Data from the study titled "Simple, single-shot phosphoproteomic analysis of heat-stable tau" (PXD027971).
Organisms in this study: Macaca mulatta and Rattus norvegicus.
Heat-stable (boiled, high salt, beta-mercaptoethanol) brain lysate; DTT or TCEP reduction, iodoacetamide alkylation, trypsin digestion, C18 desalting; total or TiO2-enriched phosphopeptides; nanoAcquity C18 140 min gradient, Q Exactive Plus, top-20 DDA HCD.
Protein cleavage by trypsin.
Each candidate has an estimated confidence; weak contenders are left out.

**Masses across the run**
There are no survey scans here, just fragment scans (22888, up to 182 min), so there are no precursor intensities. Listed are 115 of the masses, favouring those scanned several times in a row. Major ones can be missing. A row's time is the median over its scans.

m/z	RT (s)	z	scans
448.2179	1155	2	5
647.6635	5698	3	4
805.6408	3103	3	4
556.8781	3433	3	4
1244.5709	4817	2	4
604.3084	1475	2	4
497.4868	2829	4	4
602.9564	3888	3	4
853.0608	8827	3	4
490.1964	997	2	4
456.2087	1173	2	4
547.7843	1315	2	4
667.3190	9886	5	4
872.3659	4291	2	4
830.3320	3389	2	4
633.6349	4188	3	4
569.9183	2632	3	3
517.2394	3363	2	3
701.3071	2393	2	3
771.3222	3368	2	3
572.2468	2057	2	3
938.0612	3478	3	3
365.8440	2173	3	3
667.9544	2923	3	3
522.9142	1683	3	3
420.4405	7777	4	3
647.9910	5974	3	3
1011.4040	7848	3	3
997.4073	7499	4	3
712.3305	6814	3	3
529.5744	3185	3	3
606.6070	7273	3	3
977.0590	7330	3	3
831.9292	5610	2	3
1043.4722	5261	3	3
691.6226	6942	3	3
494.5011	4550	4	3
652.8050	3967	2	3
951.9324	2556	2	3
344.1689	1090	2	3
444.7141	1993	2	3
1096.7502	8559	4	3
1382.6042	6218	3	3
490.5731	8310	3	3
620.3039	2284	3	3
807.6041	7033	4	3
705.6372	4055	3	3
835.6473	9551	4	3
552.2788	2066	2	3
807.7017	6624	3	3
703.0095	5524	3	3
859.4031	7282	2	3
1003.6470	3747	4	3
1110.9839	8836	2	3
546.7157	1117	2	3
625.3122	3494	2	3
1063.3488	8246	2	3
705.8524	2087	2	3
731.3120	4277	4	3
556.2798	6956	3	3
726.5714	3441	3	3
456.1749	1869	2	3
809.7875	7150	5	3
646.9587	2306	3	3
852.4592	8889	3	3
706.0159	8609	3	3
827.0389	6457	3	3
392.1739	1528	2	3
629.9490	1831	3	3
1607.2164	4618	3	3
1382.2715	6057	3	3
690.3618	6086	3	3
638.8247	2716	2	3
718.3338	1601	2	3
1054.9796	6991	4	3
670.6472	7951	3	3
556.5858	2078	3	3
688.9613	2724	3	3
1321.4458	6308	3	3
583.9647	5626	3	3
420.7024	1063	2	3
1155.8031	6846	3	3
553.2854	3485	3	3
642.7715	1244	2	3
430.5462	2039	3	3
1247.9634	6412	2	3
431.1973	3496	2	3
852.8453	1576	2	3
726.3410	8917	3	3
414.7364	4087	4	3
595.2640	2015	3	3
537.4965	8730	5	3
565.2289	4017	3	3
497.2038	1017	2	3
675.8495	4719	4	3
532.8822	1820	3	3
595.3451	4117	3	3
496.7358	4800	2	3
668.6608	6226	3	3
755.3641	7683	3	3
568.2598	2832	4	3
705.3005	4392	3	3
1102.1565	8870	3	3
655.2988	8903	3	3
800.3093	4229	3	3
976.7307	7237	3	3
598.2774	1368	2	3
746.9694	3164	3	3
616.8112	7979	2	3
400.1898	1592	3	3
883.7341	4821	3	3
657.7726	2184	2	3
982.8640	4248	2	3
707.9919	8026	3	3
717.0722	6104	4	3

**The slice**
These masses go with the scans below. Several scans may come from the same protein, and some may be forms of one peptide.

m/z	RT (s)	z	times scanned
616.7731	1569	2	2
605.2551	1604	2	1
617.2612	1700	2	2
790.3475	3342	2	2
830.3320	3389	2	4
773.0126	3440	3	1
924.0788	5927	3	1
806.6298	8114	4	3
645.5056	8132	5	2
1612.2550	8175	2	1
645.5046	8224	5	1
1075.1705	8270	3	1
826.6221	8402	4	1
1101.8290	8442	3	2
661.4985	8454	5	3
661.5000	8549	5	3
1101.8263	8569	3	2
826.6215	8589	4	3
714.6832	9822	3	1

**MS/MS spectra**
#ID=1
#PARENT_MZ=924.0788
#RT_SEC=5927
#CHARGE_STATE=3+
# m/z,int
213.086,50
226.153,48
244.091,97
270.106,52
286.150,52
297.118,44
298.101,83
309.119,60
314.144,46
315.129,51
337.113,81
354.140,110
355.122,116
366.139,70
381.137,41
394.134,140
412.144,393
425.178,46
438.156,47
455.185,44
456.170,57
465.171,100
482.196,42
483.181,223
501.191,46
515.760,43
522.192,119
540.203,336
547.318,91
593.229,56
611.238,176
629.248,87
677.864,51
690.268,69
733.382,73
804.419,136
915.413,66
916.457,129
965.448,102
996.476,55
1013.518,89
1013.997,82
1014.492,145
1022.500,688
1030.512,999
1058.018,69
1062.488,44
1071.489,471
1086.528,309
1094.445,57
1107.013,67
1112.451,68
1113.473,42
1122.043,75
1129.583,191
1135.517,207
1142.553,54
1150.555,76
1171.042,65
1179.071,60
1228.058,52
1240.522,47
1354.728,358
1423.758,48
Explained peaks: [(547.318, "y5"), (733.382, "y7 +GE"), (804.419, "y8 +A"), (1030.512, "y10 +PE"), (515.760, "y10(2+)"), (1129.583, "y11 +V"), (1354.728, "y13 +PK"), (677.864, "y13(2+)"), (965.448, "y18(2+)"), (1071.489, "y20(2+) +PD"), (1107.013, "y21(2+) +A"), (1135.517, "y22(2+) +G"), (1171.042, "y23(2+) +A"), (1228.058, "y25(2+) +GG"), (501.191, "b6"), (629.248, "b8 +GA"), (1112.451, "b23(2+)"), (1423.758, "y14-H3PO4"), (916.457, "y18-H3PO4(2+)"), (1022.500, "y20-H3PO4(2+)"), (1062.488, "y20-H2O(2+)"), (1058.018, "y21-H3PO4(2+)"), (1086.528, "y22-H3PO4(2+)"), (1122.043, "y23-H3PO4(2+)"), (1150.555, "y24-H3PO4(2+)"), (1179.071, "y25-H3PO4(2+)"), (298.101, "b3-H2O"), (355.122, "b4-H2O"), (412.144, "b5-H2O"), (483.181, "b6-H2O"), (540.203, "b7-H2O"), (611.238, "b8-H2O"), (213.086, "int(PD)"), (226.153, "int(PK)"), (244.091, "int(GEG)"), (315.129, "int(EGGA)")]
Candidate: EGEGGAGAPDSSSFS(+79.97)PKVPEAGESLATR
Match probability: 65%
Close rivals: EGEGGAGAPDS(+79.97)SSFSPKVPEAGESLATR (confidence 10%); EGEGGAGAPDSS(+79.97)SFSPKVPEAGESLATR (confidence 10%); EGEGGAGAPDSSS(+79.97)FSPKVPEAGESLATR (confidence 10%)

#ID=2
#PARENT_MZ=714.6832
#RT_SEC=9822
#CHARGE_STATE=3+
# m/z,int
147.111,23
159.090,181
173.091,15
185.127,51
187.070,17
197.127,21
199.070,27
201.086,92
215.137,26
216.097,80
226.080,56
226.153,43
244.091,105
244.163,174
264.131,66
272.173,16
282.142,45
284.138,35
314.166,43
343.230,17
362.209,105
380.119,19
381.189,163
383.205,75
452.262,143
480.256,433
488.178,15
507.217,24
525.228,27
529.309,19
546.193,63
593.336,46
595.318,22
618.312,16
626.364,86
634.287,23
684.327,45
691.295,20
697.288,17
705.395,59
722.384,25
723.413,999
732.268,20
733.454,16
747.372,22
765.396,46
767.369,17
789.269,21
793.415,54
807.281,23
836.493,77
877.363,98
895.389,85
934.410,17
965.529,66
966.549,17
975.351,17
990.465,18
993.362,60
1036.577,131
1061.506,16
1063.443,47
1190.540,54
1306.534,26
Explained peaks: [(147.111, "y1 +K"), (244.163, "y2 +P"), (343.230, "y3 +V"), (529.309, "y4 +W"), (626.364, "y5 +P"), (723.413, "y6 +P"), (362.209, "y6(2+)"), (836.493, "y7 +I"), (965.529, "y8 +E"), (1036.577, "y9 +A"), (244.091, "b2 +NE"), (807.281, "b7"), (993.362, "b8 +W"), (1306.534, "b11 +LAE"), (226.153, "y2-H2O"), (226.080, "b2-H2O"), (525.228, "b5-H3PO4"), (789.269, "b7-H2O"), (895.389, "b8-H3PO4"), (975.351, "b8-H2O"), (216.097, "a2"), (173.091, "int(AE-CO)"), (185.127, "int(LA)"), (197.127, "int(VP)"), (201.086, "int(AE)"), (284.138, "int(PW)"), (314.166, "int(LAE)"), (380.119, "int(PTT(+79.97))"), (381.189, "int(PPW)"), (383.205, "int(PWV)"), (480.256, "int(PPWV)"), (684.327, "int(PSWLAE)"), (159.090, "imm W")]
Candidate: NEPTT(+79.97)PSWLAEIPPWVPK
Match probability: 80%
Close rivals: NEPT(+79.97)TPSWLAEIPPWVPK (confidence 20%)

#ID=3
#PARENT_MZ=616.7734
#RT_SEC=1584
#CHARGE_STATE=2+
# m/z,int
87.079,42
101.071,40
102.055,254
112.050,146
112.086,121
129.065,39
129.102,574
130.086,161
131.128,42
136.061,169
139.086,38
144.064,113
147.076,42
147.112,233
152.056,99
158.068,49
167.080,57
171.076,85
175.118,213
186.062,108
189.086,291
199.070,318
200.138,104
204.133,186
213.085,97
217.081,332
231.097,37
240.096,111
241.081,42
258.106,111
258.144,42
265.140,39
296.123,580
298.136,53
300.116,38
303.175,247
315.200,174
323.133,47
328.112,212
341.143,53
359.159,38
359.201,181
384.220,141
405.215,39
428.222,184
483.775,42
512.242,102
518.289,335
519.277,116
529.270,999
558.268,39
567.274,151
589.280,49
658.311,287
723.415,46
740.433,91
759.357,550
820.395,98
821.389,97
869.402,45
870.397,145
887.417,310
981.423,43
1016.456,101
Explained peaks: [(175.118, "y1 +R"), (303.175, "y2 +Q"), (529.270, "y4 +PE"), (658.311, "y5 +E"), (759.357, "y6 +T"), (887.417, "y7 +Q"), (1016.456, "y8 +E"), (217.081, "b2 +DT"), (512.242, "y4-NH3"), (869.402, "y7-H2O"), (870.397, "y7-NH3"), (199.070, "b2-H2O"), (328.112, "b3-H2O"), (189.086, "a2"), (213.085, "int(TE-H2O)"), (231.097, "int(TE)"), (240.096, "int(EQ-H2O)"), (258.106, "int(EQ)"), (101.071, "imm Q"), (102.055, "imm E"), (112.086, "imm R-NH3")]
Candidate: DTEQTEPEQR
Match probability: 99%

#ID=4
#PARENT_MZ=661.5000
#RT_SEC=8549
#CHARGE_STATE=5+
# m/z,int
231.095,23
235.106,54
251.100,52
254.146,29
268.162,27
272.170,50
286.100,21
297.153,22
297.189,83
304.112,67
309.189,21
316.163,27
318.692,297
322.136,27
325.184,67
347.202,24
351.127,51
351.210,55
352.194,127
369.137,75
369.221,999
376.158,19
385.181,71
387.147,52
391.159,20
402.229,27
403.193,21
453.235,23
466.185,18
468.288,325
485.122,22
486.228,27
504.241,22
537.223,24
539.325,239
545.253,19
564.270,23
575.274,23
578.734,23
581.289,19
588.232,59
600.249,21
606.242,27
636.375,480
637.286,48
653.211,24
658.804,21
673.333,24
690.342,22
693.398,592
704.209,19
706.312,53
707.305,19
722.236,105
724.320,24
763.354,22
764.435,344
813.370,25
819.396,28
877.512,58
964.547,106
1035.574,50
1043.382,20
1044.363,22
Explained peaks: [(272.170, "y2 +PR"), (369.221, "y3 +P"), (468.288, "y4 +V"), (539.325, "y5 +A"), (636.375, "y6 +P"), (318.692, "y6(2+)"), (693.398, "y7 +G"), (347.202, "y7(2+)"), (764.435, "y8 +A"), (877.512, "y9 +L"), (964.547, "y10 +S"), (1035.574, "y11 +A"), (231.095, "b2 +ET"), (485.122, "b4 +SS(+79.97)"), (653.211, "b6 +PA"), (351.210, "y3-H2O"), (352.194, "y3-NH3"), (387.147, "b4-H3PO4"), (722.236, "b7-H3PO4"), (235.106, "int(FS)"), (251.100, "int(SY)"), (268.162, "int(PAV)"), (286.100, "int(SDT-H2O)"), (297.153, "int(AGPA)"), (304.112, "int(SDT)"), (316.163, "int(PAF)"), (322.136, "int(SYA)"), (325.184, "int(GPAV)"), (403.193, "int(PAFS)")]
Candidate: ETSS(+79.97)PAS(+79.97)PQNLQSDTPAFSYASLAGPAVPPR
Match probability: 25%
Close rivals: ETSS(+79.97)PASPQNLQSDT(+79.97)PAFSYASLAGPAVPPR (confidence 20%); ETSS(+79.97)PASPQNLQSDTPAFS(+79.97)YASLAGPAVPPR (confidence 10%); ETS(+79.97)SPAS(+79.97)PQNLQSDTPAFSYASLAGPAVPPR (confidence 10%)

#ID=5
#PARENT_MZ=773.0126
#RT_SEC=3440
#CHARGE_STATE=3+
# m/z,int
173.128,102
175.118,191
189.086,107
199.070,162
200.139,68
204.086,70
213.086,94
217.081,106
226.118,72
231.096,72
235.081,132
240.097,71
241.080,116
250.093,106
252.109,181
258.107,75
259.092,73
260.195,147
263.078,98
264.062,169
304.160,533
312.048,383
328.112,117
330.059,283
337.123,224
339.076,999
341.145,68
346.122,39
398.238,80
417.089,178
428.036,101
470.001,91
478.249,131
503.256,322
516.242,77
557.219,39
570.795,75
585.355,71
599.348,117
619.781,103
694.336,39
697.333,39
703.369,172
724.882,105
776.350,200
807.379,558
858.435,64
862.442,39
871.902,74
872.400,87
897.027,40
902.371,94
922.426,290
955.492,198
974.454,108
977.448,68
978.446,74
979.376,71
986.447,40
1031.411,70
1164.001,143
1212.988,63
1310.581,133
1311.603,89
Explained peaks: [(175.118, "y1 +R"), (304.160, "y2 +E"), (516.242, "y4 +PD"), (776.350, "y6 +PY"), (974.454, "y8 +PT"), (694.336, "y11(2+) +QRE"), (807.379, "y13(2+) +PE"), (871.902, "y14(2+) +E"), (922.426, "y15(2+) +T"), (986.447, "y16(2+) +Q"), (217.081, "b2 +DT"), (346.122, "b3 +E"), (977.448, "y16-H2O(2+)"), (199.070, "b2-H2O"), (328.112, "b3-H2O"), (557.219, "b5-H2O"), (189.086, "a2"), (872.400, "y14(2+) isotope")]
Candidate: DTEQTEPEQREPTPYPDER
Match probability: 99%

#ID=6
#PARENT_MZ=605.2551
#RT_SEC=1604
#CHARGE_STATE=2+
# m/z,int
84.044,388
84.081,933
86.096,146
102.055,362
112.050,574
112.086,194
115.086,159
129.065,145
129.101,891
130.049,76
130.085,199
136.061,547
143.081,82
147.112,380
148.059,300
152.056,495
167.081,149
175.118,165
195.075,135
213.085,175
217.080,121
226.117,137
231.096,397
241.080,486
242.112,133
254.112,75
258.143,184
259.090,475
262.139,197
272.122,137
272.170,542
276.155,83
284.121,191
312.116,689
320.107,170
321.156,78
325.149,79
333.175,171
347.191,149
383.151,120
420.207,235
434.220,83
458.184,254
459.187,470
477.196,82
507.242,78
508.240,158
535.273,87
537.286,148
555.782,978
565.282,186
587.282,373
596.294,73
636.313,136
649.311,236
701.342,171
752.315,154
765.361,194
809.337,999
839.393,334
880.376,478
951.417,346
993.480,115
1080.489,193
Explained peaks: [(147.112, "y1 +K"), (276.155, "y2 +E"), (347.191, "y3 +A"), (434.220, "y4 +S"), (535.273, "y5 +T"), (649.311, "y6 +N"), (752.315, "y7 +C"), (809.337, "y8 +G"), (880.376, "y9 +A"), (951.417, "y10 +A"), (259.090, "b2 +EE"), (458.184, "b5 +AAG"), (129.101, "y1-H2O"), (130.085, "y1-NH3"), (258.143, "y2-H2O"), (241.080, "b2-H2O"), (312.116, "b3-H2O"), (383.151, "b4-H2O"), (102.055, "a1"), (231.096, "a2"), (254.112, "int(EAA-H2O)"), (272.122, "int(EAA)"), (84.044, "imm E-H2O"), (84.081, "imm K-NH3")]
Candidate: EEAAGCNTSAEK
Match probability: 99%

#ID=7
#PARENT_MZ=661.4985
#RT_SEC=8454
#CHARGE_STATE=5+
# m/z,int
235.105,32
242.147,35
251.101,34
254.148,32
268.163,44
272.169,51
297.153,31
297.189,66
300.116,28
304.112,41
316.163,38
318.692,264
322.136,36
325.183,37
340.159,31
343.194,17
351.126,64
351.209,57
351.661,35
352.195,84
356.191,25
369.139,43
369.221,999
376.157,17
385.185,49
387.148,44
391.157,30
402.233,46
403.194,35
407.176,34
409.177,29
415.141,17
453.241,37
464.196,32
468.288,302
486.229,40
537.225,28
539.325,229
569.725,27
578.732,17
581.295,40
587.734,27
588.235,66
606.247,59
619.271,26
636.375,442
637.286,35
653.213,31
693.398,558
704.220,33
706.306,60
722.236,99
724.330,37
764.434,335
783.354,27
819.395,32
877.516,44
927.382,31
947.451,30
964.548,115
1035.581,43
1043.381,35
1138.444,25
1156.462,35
Explained peaks: [(272.169, "y2 +PR"), (369.221, "y3 +P"), (468.288, "y4 +V"), (539.325, "y5 +A"), (636.375, "y6 +P"), (318.692, "y6(2+)"), (693.398, "y7 +G"), (764.434, "y8 +A"), (877.516, "y9 +L"), (964.548, "y10 +S"), (1035.581, "y11 +A"), (653.213, "b6"), (351.209, "y3-H2O"), (352.195, "y3-NH3"), (300.116, "b3-H2O"), (387.148, "b4-H3PO4"), (722.236, "b7-H3PO4"), (235.105, "int(FS)"), (242.147, "int(LQ)"), (251.101, "int(SY)"), (268.163, "int(PAV)"), (297.153, "int(AGPA)"), (304.112, "int(SDT)"), (316.163, "int(PAF)"), (322.136, "int(SYA)"), (325.183, "int(GPAV)"), (340.159, "int(PQN)"), (343.194, "int(ASLA)"), (356.191, "int(QNL)"), (403.194, "int(PAFS)"), (453.241, "int(PQNL)"), (581.295, "int(PQNLQ)")]
Candidate: ETSS(+79.97)PAS(+79.97)PQNLQSDTPAFSYASLAGPAVPPR
Match probability: 50%
Close rivals: ETS(+79.97)SPAS(+79.97)PQNLQSDTPAFSYASLAGPAVPPR (confidence 10%); ETSS(+79.97)PASPQNLQSDT(+79.97)PAFSYASLAGPAVPPR (confidence 5%); ET(+79.97)SSPAS(+79.97)PQNLQSDTPAFSYASLAGPAVPPR (confidence 5%)

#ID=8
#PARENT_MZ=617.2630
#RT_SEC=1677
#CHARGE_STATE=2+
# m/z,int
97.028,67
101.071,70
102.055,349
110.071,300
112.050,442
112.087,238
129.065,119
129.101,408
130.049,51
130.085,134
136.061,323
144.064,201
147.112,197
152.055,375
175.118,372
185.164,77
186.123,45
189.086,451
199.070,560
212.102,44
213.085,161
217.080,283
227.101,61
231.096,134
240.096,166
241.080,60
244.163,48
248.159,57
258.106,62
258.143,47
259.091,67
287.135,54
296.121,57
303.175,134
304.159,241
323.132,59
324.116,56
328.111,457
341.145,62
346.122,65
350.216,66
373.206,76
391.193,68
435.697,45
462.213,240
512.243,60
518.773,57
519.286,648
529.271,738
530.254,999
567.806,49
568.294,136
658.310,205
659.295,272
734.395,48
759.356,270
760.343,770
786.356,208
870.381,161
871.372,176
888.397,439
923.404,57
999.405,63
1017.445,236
Relative to scan 3, this peptide measures about 0.98 Da heavier. Recurring here: that scan's b2 and y1. Moved by the same mass: that scan's y2 to 304.159, y4 to 530.254, y5 to 659.295, y6 to 760.343, y7 to 888.397.
Explained peaks: [(175.118, "y1 +R"), (304.159, "y2 +Q(+0.98)"), (530.254, "y4 +PE"), (659.295, "y5 +E"), (760.343, "y6 +T"), (888.397, "y7 +Q"), (1017.445, "y8 +E"), (217.080, "b2 +DT"), (346.122, "b3 +E"), (287.135, "y2-NH3"), (512.243, "y4-H2O"), (871.372, "y7-NH3"), (435.697, "y7-H2O(2+)"), (199.070, "b2-H2O"), (328.111, "b3-H2O"), (189.086, "a2"), (213.085, "int(TE-H2O)"), (227.101, "int(EP)"), (231.096, "int(TE)"), (240.096, "int(EQ-H2O)"), (241.080, "int(EQ(+0.98)-H2O)"), (258.106, "int(EQ)"), (259.091, "int(EQ(+0.98))"), (101.071, "imm Q"), (102.055, "imm E"), (112.087, "imm R-NH3")]
Candidate: DTEQTEPEQ(+0.98)R
Match probability: 95%

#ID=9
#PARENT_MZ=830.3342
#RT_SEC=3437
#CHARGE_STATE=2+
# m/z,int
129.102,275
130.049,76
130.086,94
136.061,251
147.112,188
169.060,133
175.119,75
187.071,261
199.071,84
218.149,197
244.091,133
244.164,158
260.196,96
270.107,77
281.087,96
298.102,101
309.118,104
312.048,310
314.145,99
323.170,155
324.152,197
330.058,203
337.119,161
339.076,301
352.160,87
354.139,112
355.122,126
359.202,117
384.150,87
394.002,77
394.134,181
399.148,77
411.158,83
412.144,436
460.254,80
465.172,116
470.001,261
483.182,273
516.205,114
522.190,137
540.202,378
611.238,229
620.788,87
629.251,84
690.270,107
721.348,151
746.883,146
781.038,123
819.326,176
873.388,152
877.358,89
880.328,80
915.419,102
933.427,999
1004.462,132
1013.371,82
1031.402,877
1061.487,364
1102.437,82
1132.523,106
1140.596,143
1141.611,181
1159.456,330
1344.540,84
Explained peaks: [(147.112, "y1 +K"), (244.164, "y2 +P"), (411.158, "y3 +S(+79.97)"), (819.326, "y7"), (1031.402, "y9 +PD"), (516.205, "y9(2+)"), (1159.456, "y11 +GA"), (1344.540, "y14 +GGA"), (187.071, "b2 +EG"), (629.251, "b8"), (129.102, "y1-H2O"), (130.086, "y1-NH3"), (394.134, "y3-NH3"), (460.254, "y4-H3PO4"), (721.348, "y7-H3PO4"), (933.427, "y9-H3PO4"), (1004.462, "y10-H3PO4"), (1061.487, "y11-H3PO4"), (1132.523, "y12-H3PO4"), (169.060, "b2-H2O"), (298.102, "b3-H2O"), (355.122, "b4-H2O"), (412.144, "b5-H2O"), (483.182, "b6-H2O"), (540.202, "b7-H2O"), (611.238, "b8-H2O"), (244.091, "int(GEG)")]
Candidate: EGEGGAGAPDSSSFS(+79.97)PK
Match probability: 98%

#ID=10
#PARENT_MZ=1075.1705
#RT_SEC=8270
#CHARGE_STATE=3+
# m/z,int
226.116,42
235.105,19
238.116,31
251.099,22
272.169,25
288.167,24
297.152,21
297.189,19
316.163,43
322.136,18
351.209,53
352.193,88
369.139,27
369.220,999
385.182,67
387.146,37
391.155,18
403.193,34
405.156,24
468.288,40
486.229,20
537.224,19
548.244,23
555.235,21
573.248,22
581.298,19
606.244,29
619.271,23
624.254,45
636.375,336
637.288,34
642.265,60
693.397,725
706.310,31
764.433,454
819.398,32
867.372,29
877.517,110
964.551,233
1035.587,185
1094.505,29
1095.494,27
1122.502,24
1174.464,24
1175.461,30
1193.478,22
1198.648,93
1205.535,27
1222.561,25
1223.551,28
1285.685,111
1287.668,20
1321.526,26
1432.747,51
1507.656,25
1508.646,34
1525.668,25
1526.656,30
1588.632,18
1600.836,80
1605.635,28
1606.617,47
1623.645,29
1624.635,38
Explained peaks: [(272.169, "y2 +PR"), (369.220, "y3 +P"), (468.288, "y4 +V"), (636.375, "y6 +PA"), (693.397, "y7 +G"), (764.433, "y8 +A"), (877.517, "y9 +L"), (964.551, "y10 +S"), (1035.587, "y11 +A"), (1198.648, "y12 +Y"), (1285.685, "y13 +S"), (1432.747, "y14 +F"), (1600.836, "y16 +PA"), (405.156, "b4"), (573.248, "b6 +PA"), (1623.645, "b15"), (351.209, "y3-H2O"), (352.193, "y3-NH3"), (387.146, "b4-H2O"), (555.235, "b6-H2O"), (642.265, "b7-H3PO4"), (867.372, "b9-H3PO4"), (1094.505, "b11-H3PO4"), (1174.464, "b11-H2O"), (1175.461, "b11-NH3"), (1222.561, "b12-H3PO4"), (1525.668, "b15-H3PO4"), (1605.635, "b15-H2O"), (1606.617, "b15-NH3"), (226.116, "int(PQ)"), (235.105, "int(FS)"), (251.099, "int(SY)"), (297.152, "int(AGPA)"), (316.163, "int(PAF)"), (322.136, "int(SYA)"), (403.193, "int(PAFS)"), (581.298, "int(PQNLQ)"), (637.288, "int(PAFSYA)"), (1624.635, "b15 isotope")]
Candidate: ETSSPAS(+79.97)PQNLQSDTPAFSYASLAGPAVPPR
Match probability: 95%

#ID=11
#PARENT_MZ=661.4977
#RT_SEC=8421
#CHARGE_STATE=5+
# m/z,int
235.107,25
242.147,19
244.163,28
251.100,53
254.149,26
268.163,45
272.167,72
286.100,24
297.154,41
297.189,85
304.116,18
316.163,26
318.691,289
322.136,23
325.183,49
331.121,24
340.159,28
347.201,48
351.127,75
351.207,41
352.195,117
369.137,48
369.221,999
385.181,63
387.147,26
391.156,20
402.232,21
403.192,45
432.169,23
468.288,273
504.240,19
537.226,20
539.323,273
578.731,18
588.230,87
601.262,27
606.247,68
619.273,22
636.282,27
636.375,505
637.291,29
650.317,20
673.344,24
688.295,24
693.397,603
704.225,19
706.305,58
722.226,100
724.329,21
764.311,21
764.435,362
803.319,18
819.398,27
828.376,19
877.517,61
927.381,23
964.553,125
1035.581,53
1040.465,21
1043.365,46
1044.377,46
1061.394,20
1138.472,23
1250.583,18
Explained peaks: [(272.167, "y2 +PR"), (369.221, "y3 +P"), (468.288, "y4 +V"), (539.323, "y5 +A"), (636.375, "y6 +P"), (318.691, "y6(2+)"), (693.397, "y7 +G"), (347.201, "y7(2+)"), (764.435, "y8 +A"), (877.517, "y9 +L"), (964.553, "y10 +S"), (1035.581, "y11 +A"), (351.207, "y3-H2O"), (352.195, "y3-NH3"), (387.147, "b4-H3PO4"), (722.226, "b7-H3PO4"), (235.107, "int(FS)"), (242.147, "int(LQ)"), (251.100, "int(SY)"), (268.163, "int(PAV)"), (297.154, "int(AGPA)"), (316.163, "int(PAF)"), (322.136, "int(SYA)"), (325.183, "int(GPAV)"), (331.121, "int(QSD)"), (340.159, "int(PQN)"), (403.192, "int(PAFS)"), (432.169, "int(QSDT)"), (637.291, "int(PAFSYA)")]
Candidate: ETSS(+79.97)PAS(+79.97)PQNLQSDTPAFSYASLAGPAVPPR
Match probability: 35%
Close rivals: ETSS(+79.97)PASPQNLQSDT(+79.97)PAFSYASLAGPAVPPR (confidence 10%); ETS(+79.97)SPAS(+79.97)PQNLQSDTPAFSYASLAGPAVPPR (confidence 10%); ETSS(+79.97)PASPQNLQS(+79.97)DTPAFSYASLAGPAVPPR (confidence 5%)

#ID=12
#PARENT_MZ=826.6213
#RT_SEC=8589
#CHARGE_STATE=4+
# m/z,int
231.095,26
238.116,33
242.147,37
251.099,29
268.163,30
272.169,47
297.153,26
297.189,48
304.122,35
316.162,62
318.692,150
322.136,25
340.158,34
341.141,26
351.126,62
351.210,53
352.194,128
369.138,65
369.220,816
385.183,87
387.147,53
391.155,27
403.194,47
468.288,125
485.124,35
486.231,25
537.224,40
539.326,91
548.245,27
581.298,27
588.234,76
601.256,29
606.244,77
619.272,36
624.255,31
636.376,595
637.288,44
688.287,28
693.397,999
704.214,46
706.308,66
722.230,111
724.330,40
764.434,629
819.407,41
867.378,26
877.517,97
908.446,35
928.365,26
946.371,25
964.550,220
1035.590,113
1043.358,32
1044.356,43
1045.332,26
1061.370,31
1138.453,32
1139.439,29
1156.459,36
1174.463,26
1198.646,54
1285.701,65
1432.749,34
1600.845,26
Explained peaks: [(272.169, "y2 +PR"), (369.220, "y3 +P"), (468.288, "y4 +V"), (539.326, "y5 +A"), (636.376, "y6 +P"), (318.692, "y6(2+)"), (693.397, "y7 +G"), (764.434, "y8 +A"), (877.517, "y9 +L"), (964.550, "y10 +S"), (1035.590, "y11 +A"), (1198.646, "y12 +Y"), (1432.749, "y14 +FS"), (1600.845, "y16 +PA"), (231.095, "b2 +ET"), (485.124, "b4 +SS(+79.97)"), (351.210, "y3-H2O"), (352.194, "y3-NH3"), (387.147, "b4-H3PO4"), (722.230, "b7-H3PO4"), (1174.463, "b11-H3PO4"), (242.147, "int(LQ)"), (251.099, "int(SY)"), (268.163, "int(PAV)"), (297.153, "int(AGPA)"), (316.162, "int(PAF)"), (322.136, "int(SYA)"), (340.158, "int(PQN)"), (403.194, "int(PAFS)"), (581.298, "int(PQNLQ)"), (637.288, "int(PAFSYA)")]
Candidate: ETSS(+79.97)PAS(+79.97)PQNLQSDTPAFSYASLAGPAVPPR
Match probability: 35%
Close rivals: ETSS(+79.97)PASPQNLQSDT(+79.97)PAFSYASLAGPAVPPR (confidence 20%); ETS(+79.97)SPAS(+79.97)PQNLQSDTPAFSYASLAGPAVPPR (confidence 10%); ETSS(+79.97)PASPQNLQS(+79.97)DTPAFSYASLAGPAVPPR (confidence 10%)

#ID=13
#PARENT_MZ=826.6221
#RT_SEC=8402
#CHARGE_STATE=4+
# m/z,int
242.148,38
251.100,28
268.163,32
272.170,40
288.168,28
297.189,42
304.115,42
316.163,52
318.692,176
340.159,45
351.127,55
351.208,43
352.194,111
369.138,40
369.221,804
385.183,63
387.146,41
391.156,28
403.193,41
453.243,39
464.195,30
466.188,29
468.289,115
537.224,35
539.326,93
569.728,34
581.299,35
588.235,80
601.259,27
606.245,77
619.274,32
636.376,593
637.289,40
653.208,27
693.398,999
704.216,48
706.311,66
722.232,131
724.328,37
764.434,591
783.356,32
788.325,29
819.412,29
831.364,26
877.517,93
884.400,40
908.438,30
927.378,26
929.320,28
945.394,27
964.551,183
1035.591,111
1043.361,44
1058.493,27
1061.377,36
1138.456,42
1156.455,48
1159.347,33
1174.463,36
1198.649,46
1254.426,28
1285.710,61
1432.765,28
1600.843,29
Compared with scan 10, this peptide measures about 79.97 Da heavier. Shared peaks include scan 10's y7, y8, y9, y10, y11, y12, y14 and y16. Moved by the same mass: scan 10's b6 to 653.208.
Explained peaks: [(272.170, "y2 +PR"), (369.221, "y3 +P"), (468.289, "y4 +V"), (539.326, "y5 +A"), (636.376, "y6 +P"), (318.692, "y6(2+)"), (693.398, "y7 +G"), (764.434, "y8 +A"), (877.517, "y9 +L"), (964.551, "y10 +S"), (1035.591, "y11 +A"), (1198.649, "y12 +Y"), (1432.765, "y14 +FS"), (1600.843, "y16 +PA"), (653.208, "b6"), (1159.347, "b10"), (351.208, "y3-H2O"), (352.194, "y3-NH3"), (387.146, "b4-H3PO4"), (722.232, "b7-H3PO4"), (1061.377, "b10-H3PO4"), (1174.463, "b11-H3PO4"), (1254.426, "b11-H2O"), (242.148, "int(LQ)"), (251.100, "int(SY)"), (268.163, "int(PAV)"), (316.163, "int(PAF)"), (340.159, "int(PQN)"), (403.193, "int(PAFS)"), (453.243, "int(PQNL)"), (581.299, "int(PQNLQ)"), (637.289, "int(PAFSYA)")]
Candidate: ETSS(+79.97)PAS(+79.97)PQNLQSDTPAFSYASLAGPAVPPR
Match probability: 65%
Close rivals: ETS(+79.97)SPAS(+79.97)PQNLQSDTPAFSYASLAGPAVPPR (confidence 20%); ET(+79.97)SSPAS(+79.97)PQNLQSDTPAFSYASLAGPAVPPR (confidence 10%)

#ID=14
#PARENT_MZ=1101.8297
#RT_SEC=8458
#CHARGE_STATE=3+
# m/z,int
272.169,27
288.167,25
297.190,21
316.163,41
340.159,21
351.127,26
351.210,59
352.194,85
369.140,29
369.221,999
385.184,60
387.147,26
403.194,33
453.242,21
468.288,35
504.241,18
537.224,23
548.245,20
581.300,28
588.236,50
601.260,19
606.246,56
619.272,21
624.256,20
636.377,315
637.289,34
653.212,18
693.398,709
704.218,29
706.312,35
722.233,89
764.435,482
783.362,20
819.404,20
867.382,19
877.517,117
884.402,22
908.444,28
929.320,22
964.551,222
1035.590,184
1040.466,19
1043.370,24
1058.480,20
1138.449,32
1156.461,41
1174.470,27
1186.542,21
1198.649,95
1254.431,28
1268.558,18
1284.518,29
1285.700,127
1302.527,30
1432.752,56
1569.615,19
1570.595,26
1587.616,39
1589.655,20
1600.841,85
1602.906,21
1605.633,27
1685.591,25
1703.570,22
Compared with scan 10, the neutral mass is about 79.98 Da heavier. The peaks in common include that scan's y7, y8, y9, y10, y11, y12, y14 and y16. Moved by the same mass: that scan's b6 to 653.212.
Explained peaks: [(272.169, "y2 +PR"), (369.221, "y3 +P"), (468.288, "y4 +V"), (636.377, "y6 +PA"), (693.398, "y7 +G"), (764.435, "y8 +A"), (877.517, "y9 +L"), (964.551, "y10 +S"), (1035.590, "y11 +A"), (1198.649, "y12 +Y"), (1432.752, "y14 +FS"), (1600.841, "y16 +PA"), (653.212, "b6"), (351.210, "y3-H2O"), (352.194, "y3-NH3"), (387.147, "b4-H3PO4"), (722.233, "b7-H3PO4"), (1174.470, "b11-H3PO4"), (1254.431, "b11-H2O"), (1302.527, "b12-H3PO4"), (1605.633, "b15-H3PO4"), (1685.591, "b15-H2O"), (316.163, "int(PAF)"), (340.159, "int(PQN)"), (403.194, "int(PAFS)"), (453.242, "int(PQNL)"), (581.300, "int(PQNLQ)"), (637.289, "int(PAFSYA)")]
Candidate: ETSS(+79.97)PAS(+79.97)PQNLQSDTPAFSYASLAGPAVPPR
Match probability: 60%
Close rivals: ETS(+79.97)SPAS(+79.97)PQNLQSDTPAFSYASLAGPAVPPR (confidence 20%); ET(+79.97)SSPAS(+79.97)PQNLQSDTPAFSYASLAGPAVPPR (confidence 10%)

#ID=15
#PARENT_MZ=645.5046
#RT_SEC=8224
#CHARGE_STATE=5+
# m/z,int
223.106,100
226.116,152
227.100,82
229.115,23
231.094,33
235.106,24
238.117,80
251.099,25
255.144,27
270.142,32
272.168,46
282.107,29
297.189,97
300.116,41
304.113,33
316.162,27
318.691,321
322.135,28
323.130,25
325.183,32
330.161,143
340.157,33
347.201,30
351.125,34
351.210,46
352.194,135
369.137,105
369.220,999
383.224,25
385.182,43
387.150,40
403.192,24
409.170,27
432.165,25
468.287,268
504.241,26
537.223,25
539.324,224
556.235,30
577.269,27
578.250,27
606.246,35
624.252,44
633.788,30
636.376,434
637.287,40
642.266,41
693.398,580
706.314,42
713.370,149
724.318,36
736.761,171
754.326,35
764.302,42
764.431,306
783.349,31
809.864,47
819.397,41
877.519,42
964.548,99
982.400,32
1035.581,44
Explained peaks: [(272.168, "y2 +PR"), (369.220, "y3 +P"), (468.287, "y4 +V"), (539.324, "y5 +A"), (636.376, "y6 +P"), (318.691, "y6(2+)"), (693.398, "y7 +G"), (347.201, "y7(2+)"), (764.431, "y8 +A"), (877.519, "y9 +L"), (964.548, "y10 +S"), (1035.581, "y11 +A"), (231.094, "b2 +ET"), (255.144, "y2-NH3"), (351.210, "y3-H2O"), (352.194, "y3-NH3"), (300.116, "b3-H2O"), (387.150, "b4-H2O"), (642.266, "b7-H2O"), (982.400, "b10-NH3"), (223.106, "int(SY-CO)"), (226.116, "int(PQ)"), (235.106, "int(FS)"), (251.099, "int(SY)"), (316.162, "int(PAF)"), (322.135, "int(SYA)"), (325.183, "int(GPAV)"), (340.157, "int(PQN)"), (403.192, "int(PAFS)"), (637.287, "int(PAFSYA)")]
Candidate: ETSSPASPQNLQSDT(+79.97)PAFSYASLAGPAVPPR
Match probability: 25%
Close rivals: ETSSPAS(+79.97)PQNLQSDTPAFSYASLAGPAVPPR (confidence 20%); ETSSPASPQNLQSDTPAFSY(+79.97)ASLAGPAVPPR (confidence 15%); ETSSPASPQNLQS(+79.97)DTPAFSYASLAGPAVPPR (confidence 10%)

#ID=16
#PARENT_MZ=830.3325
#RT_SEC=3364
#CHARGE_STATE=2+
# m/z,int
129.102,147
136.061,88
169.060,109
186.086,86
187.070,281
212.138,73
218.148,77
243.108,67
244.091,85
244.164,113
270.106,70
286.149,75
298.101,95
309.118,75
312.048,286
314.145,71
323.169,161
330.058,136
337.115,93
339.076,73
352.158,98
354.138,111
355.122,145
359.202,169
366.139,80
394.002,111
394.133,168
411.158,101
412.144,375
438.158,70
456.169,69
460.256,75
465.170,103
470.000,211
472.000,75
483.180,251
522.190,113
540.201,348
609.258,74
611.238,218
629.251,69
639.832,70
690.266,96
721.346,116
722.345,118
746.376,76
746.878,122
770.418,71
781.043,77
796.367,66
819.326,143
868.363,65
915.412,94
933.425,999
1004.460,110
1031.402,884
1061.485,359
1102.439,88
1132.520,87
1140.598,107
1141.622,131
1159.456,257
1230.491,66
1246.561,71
The same precursor as scan 9. Shared peaks include scan 9's b2, b8, y2, y3, y7, y9 and y11.
Explained peaks: [(244.164, "y2 +PK"), (411.158, "y3 +S(+79.97)"), (819.326, "y7"), (1031.402, "y9 +PD"), (1159.456, "y11 +GA"), (1230.491, "y12 +A"), (187.070, "b2 +EG"), (629.251, "b8"), (1102.439, "b13"), (129.102, "y1-H2O"), (394.133, "y3-NH3"), (460.256, "y4-H3PO4"), (721.346, "y7-H3PO4"), (933.425, "y9-H3PO4"), (1004.460, "y10-H3PO4"), (1061.485, "y11-H3PO4"), (1132.520, "y12-H3PO4"), (1246.561, "y14-H3PO4"), (169.060, "b2-H2O"), (298.101, "b3-H2O"), (355.122, "b4-H2O"), (412.144, "b5-H2O"), (483.180, "b6-H2O"), (540.201, "b7-H2O"), (611.238, "b8-H2O"), (186.086, "int(GGA)"), (243.108, "int(GGAG)"), (244.091, "int(GEG)")]
Candidate: EGEGGAGAPDSSSFS(+79.97)PK
Match probability: 95%

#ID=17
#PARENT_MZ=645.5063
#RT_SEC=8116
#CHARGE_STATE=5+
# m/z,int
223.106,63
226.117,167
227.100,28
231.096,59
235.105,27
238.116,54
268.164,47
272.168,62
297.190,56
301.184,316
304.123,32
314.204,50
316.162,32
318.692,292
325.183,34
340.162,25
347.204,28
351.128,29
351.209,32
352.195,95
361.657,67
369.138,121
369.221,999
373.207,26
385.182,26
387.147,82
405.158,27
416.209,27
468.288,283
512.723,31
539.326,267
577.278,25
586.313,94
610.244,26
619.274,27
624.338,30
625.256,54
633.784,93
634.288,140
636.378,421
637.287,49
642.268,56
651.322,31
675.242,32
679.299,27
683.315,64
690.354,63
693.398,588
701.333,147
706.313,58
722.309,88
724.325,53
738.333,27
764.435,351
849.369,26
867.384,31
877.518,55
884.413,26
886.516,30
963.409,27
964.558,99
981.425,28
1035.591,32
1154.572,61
Explained peaks: [(272.168, "y2 +PR"), (369.221, "y3 +P"), (468.288, "y4 +V"), (539.326, "y5 +A"), (636.378, "y6 +P"), (318.692, "y6(2+)"), (693.398, "y7 +G"), (347.204, "y7(2+)"), (764.435, "y8 +A"), (877.518, "y9 +L"), (964.558, "y10 +S"), (1035.591, "y11 +A"), (231.096, "b2 +ET"), (405.158, "b4 +SS"), (351.209, "y3-H2O"), (352.195, "y3-NH3"), (387.147, "b4-H2O"), (642.268, "b7-H3PO4"), (867.384, "b9-H3PO4"), (981.425, "b10-H3PO4"), (226.117, "int(PQ)"), (235.105, "int(FS)"), (268.164, "int(PAV)"), (316.162, "int(PAF)"), (325.183, "int(GPAV)"), (340.162, "int(PQN)"), (675.242, "int(PAS(+79.97)PQN)")]
Candidate: ETSSPAS(+79.97)PQNLQSDTPAFSYASLAGPAVPPR
Match probability: 35%
Close rivals: ETSSPASPQNLQSDTPAFSY(+79.97)ASLAGPAVPPR (confidence 35%); ETSSPASPQNLQSDT(+79.97)PAFSYASLAGPAVPPR (confidence 10%); ETSSPASPQNLQSDTPAFS(+79.97)YASLAGPAVPPR (confidence 5%)

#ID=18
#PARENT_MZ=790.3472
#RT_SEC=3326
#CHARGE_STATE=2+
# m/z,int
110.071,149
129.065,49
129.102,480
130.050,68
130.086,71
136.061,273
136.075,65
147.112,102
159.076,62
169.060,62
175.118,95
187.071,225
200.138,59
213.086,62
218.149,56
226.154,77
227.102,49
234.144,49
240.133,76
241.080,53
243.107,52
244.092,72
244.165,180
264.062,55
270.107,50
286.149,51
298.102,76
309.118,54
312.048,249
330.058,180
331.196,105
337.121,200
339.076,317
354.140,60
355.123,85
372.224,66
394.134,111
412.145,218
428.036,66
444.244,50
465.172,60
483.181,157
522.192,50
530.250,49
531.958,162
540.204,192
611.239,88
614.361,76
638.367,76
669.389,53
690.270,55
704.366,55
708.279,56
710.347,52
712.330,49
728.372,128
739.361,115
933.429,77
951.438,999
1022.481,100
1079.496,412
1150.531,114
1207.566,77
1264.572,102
Relative to scan 16, the neutral mass is about 79.97 Da lighter. Recurring here: that scan's b2 and y2. Moved by the same mass: scan 16's y3 to 331.196, y7 to 739.361, y9 to 951.438, y11 to 1079.496, y12 to 1150.531.
Explained peaks: [(147.112, "y1 +K"), (244.165, "y2 +P"), (331.196, "y3 +S"), (739.361, "y7"), (951.438, "y9 +PD"), (1022.481, "y10 +A"), (1079.496, "y11 +G"), (1150.531, "y12 +A"), (1264.572, "y14 +GG"), (187.071, "b2 +EG"), (129.102, "y1-H2O"), (130.086, "y1-NH3"), (226.154, "y2-H2O"), (933.429, "y9-H2O"), (169.060, "b2-H2O"), (298.102, "b3-H2O"), (355.123, "b4-H2O"), (412.145, "b5-H2O"), (483.181, "b6-H2O"), (540.204, "b7-H2O"), (611.239, "b8-H2O"), (159.076, "a2"), (129.065, "int(GA)"), (213.086, "int(PD)"), (243.107, "int(GGAG)"), (244.092, "int(GEG)")]
Candidate: EGEGGAGAPDSSSFSPK
Match probability: 99%

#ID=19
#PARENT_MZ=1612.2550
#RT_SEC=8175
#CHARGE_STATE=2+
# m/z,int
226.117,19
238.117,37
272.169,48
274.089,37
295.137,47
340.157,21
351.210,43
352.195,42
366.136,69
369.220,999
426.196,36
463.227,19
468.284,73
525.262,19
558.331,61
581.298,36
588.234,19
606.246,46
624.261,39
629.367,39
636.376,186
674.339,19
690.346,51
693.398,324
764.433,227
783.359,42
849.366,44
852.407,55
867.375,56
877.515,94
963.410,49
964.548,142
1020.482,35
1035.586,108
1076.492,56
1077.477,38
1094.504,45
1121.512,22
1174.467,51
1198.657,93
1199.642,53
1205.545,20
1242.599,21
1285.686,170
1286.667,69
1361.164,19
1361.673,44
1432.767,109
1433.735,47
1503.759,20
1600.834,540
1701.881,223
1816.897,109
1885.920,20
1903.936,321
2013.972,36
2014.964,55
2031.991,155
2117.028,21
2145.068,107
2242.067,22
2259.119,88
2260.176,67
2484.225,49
The same neutral mass as scan 10, at another charge, but 2 min earlier. Recurring here: scan 10's y7, y8, y9, y10, y11, y12, y13 and y16.
Explained peaks: [(272.169, "y2 +PR"), (369.220, "y3 +P"), (468.284, "y4 +V"), (636.376, "y6 +PA"), (693.398, "y7 +G"), (764.433, "y8 +A"), (877.515, "y9 +L"), (964.548, "y10 +S"), (1035.586, "y11 +A"), (1198.657, "y12 +Y"), (1285.686, "y13 +S"), (1600.834, "y16 +PAF"), (1701.881, "y17 +T"), (1816.897, "y18 +D"), (1903.936, "y19 +S"), (2031.991, "y20 +Q"), (2145.068, "y21 +L"), (2259.119, "y22 +N"), (2484.225, "y24 +PQ"), (351.210, "y3-H2O"), (352.195, "y3-NH3"), (1885.920, "y19-H2O"), (2013.972, "y20-H2O"), (2014.964, "y20-NH3"), (1361.164, "y27-H3PO4(2+)"), (867.375, "b9-H3PO4"), (1094.504, "b11-H3PO4"), (1174.467, "b11-H2O"), (226.117, "int(PQ)"), (340.157, "int(PQN)"), (581.298, "int(PQNLQ)"), (1361.673, "y27-H3PO4(2+) isotope")]
Candidate: ETSSPAS(+79.97)PQNLQSDTPAFSYASLAGPAVPPR
Match probability: 65%
Close rivals: ETSS(+79.97)PASPQNLQSDTPAFSYASLAGPAVPPR (confidence 25%); ETS(+79.97)SPASPQNLQSDTPAFSYASLAGPAVPPR (confidence 10%)

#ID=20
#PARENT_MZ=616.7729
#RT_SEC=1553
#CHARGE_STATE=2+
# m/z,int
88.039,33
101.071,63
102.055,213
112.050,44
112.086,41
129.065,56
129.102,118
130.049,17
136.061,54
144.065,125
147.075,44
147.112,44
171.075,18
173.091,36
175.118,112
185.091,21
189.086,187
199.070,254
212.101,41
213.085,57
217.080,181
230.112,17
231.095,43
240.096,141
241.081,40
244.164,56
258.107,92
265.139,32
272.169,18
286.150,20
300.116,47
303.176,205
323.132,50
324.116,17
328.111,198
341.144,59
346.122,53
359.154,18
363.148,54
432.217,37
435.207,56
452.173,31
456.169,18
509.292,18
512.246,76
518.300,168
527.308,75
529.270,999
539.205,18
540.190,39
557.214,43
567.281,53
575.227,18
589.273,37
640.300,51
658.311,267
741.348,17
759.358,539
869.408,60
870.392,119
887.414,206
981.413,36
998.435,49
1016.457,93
Same precursor as scan 3. Shared peaks include that scan's b2, y1, y2, y4, y5, y6, y7 and y8.
Explained peaks: [(175.118, "y1 +R"), (303.176, "y2 +Q"), (432.217, "y3 +E"), (529.270, "y4 +P"), (658.311, "y5 +E"), (759.358, "y6 +T"), (887.414, "y7 +Q"), (1016.457, "y8 +E"), (217.080, "b2 +DT"), (346.122, "b3 +E"), (575.227, "b5 +QT"), (286.150, "y2-NH3"), (512.246, "y4-NH3"), (640.300, "y5-H2O"), (741.348, "y6-H2O"), (869.408, "y7-H2O"), (870.392, "y7-NH3"), (435.207, "y7-H2O(2+)"), (199.070, "b2-H2O"), (328.111, "b3-H2O"), (456.169, "b4-H2O"), (557.214, "b5-H2O"), (88.039, "a1"), (189.086, "a2"), (212.101, "int(QT-H2O)"), (213.085, "int(TE-H2O)"), (230.112, "int(QT)"), (231.095, "int(TE)"), (240.096, "int(EQ-H2O)"), (258.107, "int(EQ)"), (341.144, "int(TEQ-H2O)"), (359.154, "int(TEQ)"), (101.071, "imm Q"), (102.055, "imm E"), (112.086, "imm R-NH3")]
Candidate: DTEQTEPEQR
Match probability: 99%

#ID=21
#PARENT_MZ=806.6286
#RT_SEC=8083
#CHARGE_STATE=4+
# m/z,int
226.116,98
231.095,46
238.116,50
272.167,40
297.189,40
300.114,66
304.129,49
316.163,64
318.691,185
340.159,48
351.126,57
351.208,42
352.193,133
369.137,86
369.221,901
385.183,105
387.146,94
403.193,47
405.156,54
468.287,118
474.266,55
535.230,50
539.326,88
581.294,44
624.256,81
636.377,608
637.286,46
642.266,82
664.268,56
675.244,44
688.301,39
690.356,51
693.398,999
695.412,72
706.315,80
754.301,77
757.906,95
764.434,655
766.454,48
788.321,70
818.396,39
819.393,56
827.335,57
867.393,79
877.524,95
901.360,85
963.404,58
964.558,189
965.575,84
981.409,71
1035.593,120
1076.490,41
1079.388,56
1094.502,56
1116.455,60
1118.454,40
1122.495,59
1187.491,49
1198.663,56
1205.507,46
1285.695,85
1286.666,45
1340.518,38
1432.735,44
The same neutral mass as scan 10, at another charge, but 3 min earlier. Shared peaks include that scan's y7, y8, y9, y10, y11, y12, y13 and y14.
Explained peaks: [(272.167, "y2 +PR"), (369.221, "y3 +P"), (468.287, "y4 +V"), (539.326, "y5 +A"), (636.377, "y6 +P"), (318.691, "y6(2+)"), (693.398, "y7 +G"), (764.434, "y8 +A"), (877.524, "y9 +L"), (964.558, "y10 +S"), (1035.593, "y11 +A"), (1198.663, "y12 +Y"), (1285.695, "y13 +S"), (1432.735, "y14 +F"), (231.095, "b2 +ET"), (405.156, "b4 +SS"), (1079.388, "b10"), (351.208, "y3-H2O"), (352.193, "y3-NH3"), (474.266, "y10-NH3(2+)"), (300.114, "b3-H2O"), (387.146, "b4-H2O"), (642.266, "b7-H3PO4"), (981.409, "b10-H3PO4"), (1094.502, "b11-H3PO4"), (226.116, "int(PQ)"), (316.163, "int(PAF)"), (340.159, "int(PQN)"), (403.193, "int(PAFS)"), (581.294, "int(PQNLQ)"), (675.244, "int(PAS(+79.97)PQN)")]
Candidate: ETSSPAS(+79.97)PQNLQSDTPAFSYASLAGPAVPPR
Match probability: 80%
Close rivals: ETSS(+79.97)PASPQNLQSDTPAFSYASLAGPAVPPR (confidence 5%); ETSSPASPQNLQSDT(+79.97)PAFSYASLAGPAVPPR (confidence 5%)

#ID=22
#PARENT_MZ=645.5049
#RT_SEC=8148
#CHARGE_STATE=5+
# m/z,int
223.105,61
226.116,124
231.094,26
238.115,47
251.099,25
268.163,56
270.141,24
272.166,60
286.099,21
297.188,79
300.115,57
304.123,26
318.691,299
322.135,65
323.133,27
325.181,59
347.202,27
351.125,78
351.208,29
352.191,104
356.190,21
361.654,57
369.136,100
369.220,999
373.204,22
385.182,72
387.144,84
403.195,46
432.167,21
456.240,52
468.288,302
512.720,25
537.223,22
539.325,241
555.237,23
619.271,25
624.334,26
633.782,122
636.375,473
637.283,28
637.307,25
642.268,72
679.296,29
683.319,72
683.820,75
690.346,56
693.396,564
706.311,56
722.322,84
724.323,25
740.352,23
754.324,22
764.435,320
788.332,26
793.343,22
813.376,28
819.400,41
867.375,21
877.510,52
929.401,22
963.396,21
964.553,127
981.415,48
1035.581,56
Explained peaks: [(272.166, "y2 +PR"), (369.220, "y3 +P"), (468.288, "y4 +V"), (539.325, "y5 +A"), (636.375, "y6 +P"), (318.691, "y6(2+)"), (693.396, "y7 +G"), (347.202, "y7(2+)"), (764.435, "y8 +A"), (877.510, "y9 +L"), (964.553, "y10 +S"), (1035.581, "y11 +A"), (231.094, "b2 +ET"), (351.208, "y3-H2O"), (352.191, "y3-NH3"), (300.115, "b3-H2O"), (387.144, "b4-H2O"), (555.237, "b6-H2O"), (642.268, "b7-H3PO4"), (867.375, "b9-H3PO4"), (981.415, "b10-H3PO4"), (223.105, "int(SY-CO)"), (226.116, "int(PQ)"), (251.099, "int(SY)"), (268.163, "int(PAV)"), (270.141, "int(TPA)"), (304.123, "int(SYA-H2O)"), (322.135, "int(SYA)"), (325.181, "int(GPAV)"), (356.190, "int(QNL)"), (403.195, "int(PAFS)"), (432.167, "int(QSDT)")]
Candidate: ETSSPAS(+79.97)PQNLQSDTPAFSYASLAGPAVPPR
Match probability: 25%
Close rivals: ETSSPASPQNLQSDTPAFSY(+79.97)ASLAGPAVPPR (confidence 25%); ETSS(+79.97)PASPQNLQSDTPAFSYASLAGPAVPPR (confidence 10%); ETSSPASPQNLQSDTPAFS(+79.97)YASLAGPAVPPR (confidence 10%)

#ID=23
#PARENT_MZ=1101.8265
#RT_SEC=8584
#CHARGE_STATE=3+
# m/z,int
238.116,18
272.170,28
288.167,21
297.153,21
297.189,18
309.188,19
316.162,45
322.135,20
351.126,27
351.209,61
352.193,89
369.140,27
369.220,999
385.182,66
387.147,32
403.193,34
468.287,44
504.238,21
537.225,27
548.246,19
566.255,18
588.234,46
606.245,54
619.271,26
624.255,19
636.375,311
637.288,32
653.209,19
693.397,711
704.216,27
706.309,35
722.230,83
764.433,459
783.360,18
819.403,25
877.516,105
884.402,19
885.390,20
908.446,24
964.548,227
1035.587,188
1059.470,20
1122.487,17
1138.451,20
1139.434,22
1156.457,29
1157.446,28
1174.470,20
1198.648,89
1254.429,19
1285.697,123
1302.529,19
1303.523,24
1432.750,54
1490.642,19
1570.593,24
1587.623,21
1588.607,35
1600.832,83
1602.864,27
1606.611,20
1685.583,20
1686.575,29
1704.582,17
Compared with scan 10, this peptide measures about 79.97 Da heavier. The peaks in common include that scan's y7, y8, y9, y10, y11, y12, y14 and y16. Shifted by that mass: that scan's b6 to 653.209.
Explained peaks: [(272.170, "y2 +PR"), (369.220, "y3 +P"), (468.287, "y4 +V"), (636.375, "y6 +PA"), (693.397, "y7 +G"), (764.433, "y8 +A"), (877.516, "y9 +L"), (964.548, "y10 +S"), (1035.587, "y11 +A"), (1198.648, "y12 +Y"), (1432.750, "y14 +FS"), (1600.832, "y16 +PA"), (653.209, "b6"), (351.209, "y3-H2O"), (352.193, "y3-NH3"), (387.147, "b4-H3PO4"), (722.230, "b7-H3PO4"), (1174.470, "b11-H3PO4"), (1254.429, "b11-H2O"), (1302.529, "b12-H3PO4"), (1685.583, "b15-H2O"), (1686.575, "b15-NH3"), (297.153, "int(AGPA)"), (316.162, "int(PAF)"), (322.135, "int(SYA)"), (403.193, "int(PAFS)"), (566.255, "int(PAFSY)"), (637.288, "int(PAFSYA)"), (1303.523, "b12-H3PO4 isotope")]
Candidate: ETSS(+79.97)PAS(+79.97)PQNLQSDTPAFSYASLAGPAVPPR
Match probability: 65%
Close rivals: ETS(+79.97)SPAS(+79.97)PQNLQSDTPAFSYASLAGPAVPPR (confidence 20%); ET(+79.97)SSPAS(+79.97)PQNLQSDTPAFSYASLAGPAVPPR (confidence 10%)

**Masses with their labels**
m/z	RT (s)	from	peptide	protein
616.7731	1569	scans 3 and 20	DTEQTEPEQR	Map1a
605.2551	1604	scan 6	EEAAGCNTSAEK	Map1a
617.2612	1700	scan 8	DTEQTEPEQ(+0.98)R	Map1a
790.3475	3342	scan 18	EGEGGAGAPDSSSFSPK	Map1a
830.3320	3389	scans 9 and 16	EGEGGAGAPDSSSFS(+79.97)PK	Map1a
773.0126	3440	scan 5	DTEQTEPEQREPTPYPDER	Map1a
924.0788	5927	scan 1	EGEGGAGAPDSSSFS(+79.97)PKVPEAGESLATR (site uncertain)	Map1a
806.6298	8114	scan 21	ETSSPAS(+79.97)PQNLQSDTPAFSYASLAGPAVPPR (site uncertain)	Map1a
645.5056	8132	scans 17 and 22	ETSSPAS(+79.97)PQNLQSDTPAFSYASLAGPAVPPR (site uncertain)	Map1a
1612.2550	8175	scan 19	ETSSPAS(+79.97)PQNLQSDTPAFSYASLAGPAVPPR (site uncertain)	Map1a
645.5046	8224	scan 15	ETSSPASPQNLQSDT(+79.97)PAFSYASLAGPAVPPR (only a guess)	Map1a, if the peptide is right
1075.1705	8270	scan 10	ETSSPAS(+79.97)PQNLQSDTPAFSYASLAGPAVPPR	Map1a
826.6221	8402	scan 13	ETSS(+79.97)PAS(+79.97)PQNLQSDTPAFSYASLAGPAVPPR (site uncertain)	Map1a
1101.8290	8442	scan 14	ETSS(+79.97)PAS(+79.97)PQNLQSDTPAFSYASLAGPAVPPR (site uncertain)	Map1a
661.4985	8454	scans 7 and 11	ETSS(+79.97)PAS(+79.97)PQNLQSDTPAFSYASLAGPAVPPR (only a guess)	Map1a, if the peptide is right
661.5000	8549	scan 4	ETSS(+79.97)PAS(+79.97)PQNLQSDTPAFSYASLAGPAVPPR (only a guess)	Map1a, if the peptide is right
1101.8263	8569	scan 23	ETSS(+79.97)PAS(+79.97)PQNLQSDTPAFSYASLAGPAVPPR (site uncertain)	Map1a
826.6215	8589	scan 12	ETSS(+79.97)PAS(+79.97)PQNLQSDTPAFSYASLAGPAVPPR (only a guess)	Map1a, if the peptide is right
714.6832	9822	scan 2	NEPTT(+79.97)PSWLAEIPPWVPK (site uncertain)	Map1a

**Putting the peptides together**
- Scans 1, 2, 3, 5, 6, 8, 9, 10, 13, 14, 16, 17, 18, 19, 20, 21 and 23: 7 peptides of Microtubule-associated protein 1A (Map1a, P34926, Rattus norvegicus). These scans cover residues 1797-1814, 1883-1929 and 1970-2012 of its 2774 residues. Scans 4, 7, 11, 12, 15 and 22 may belong here too.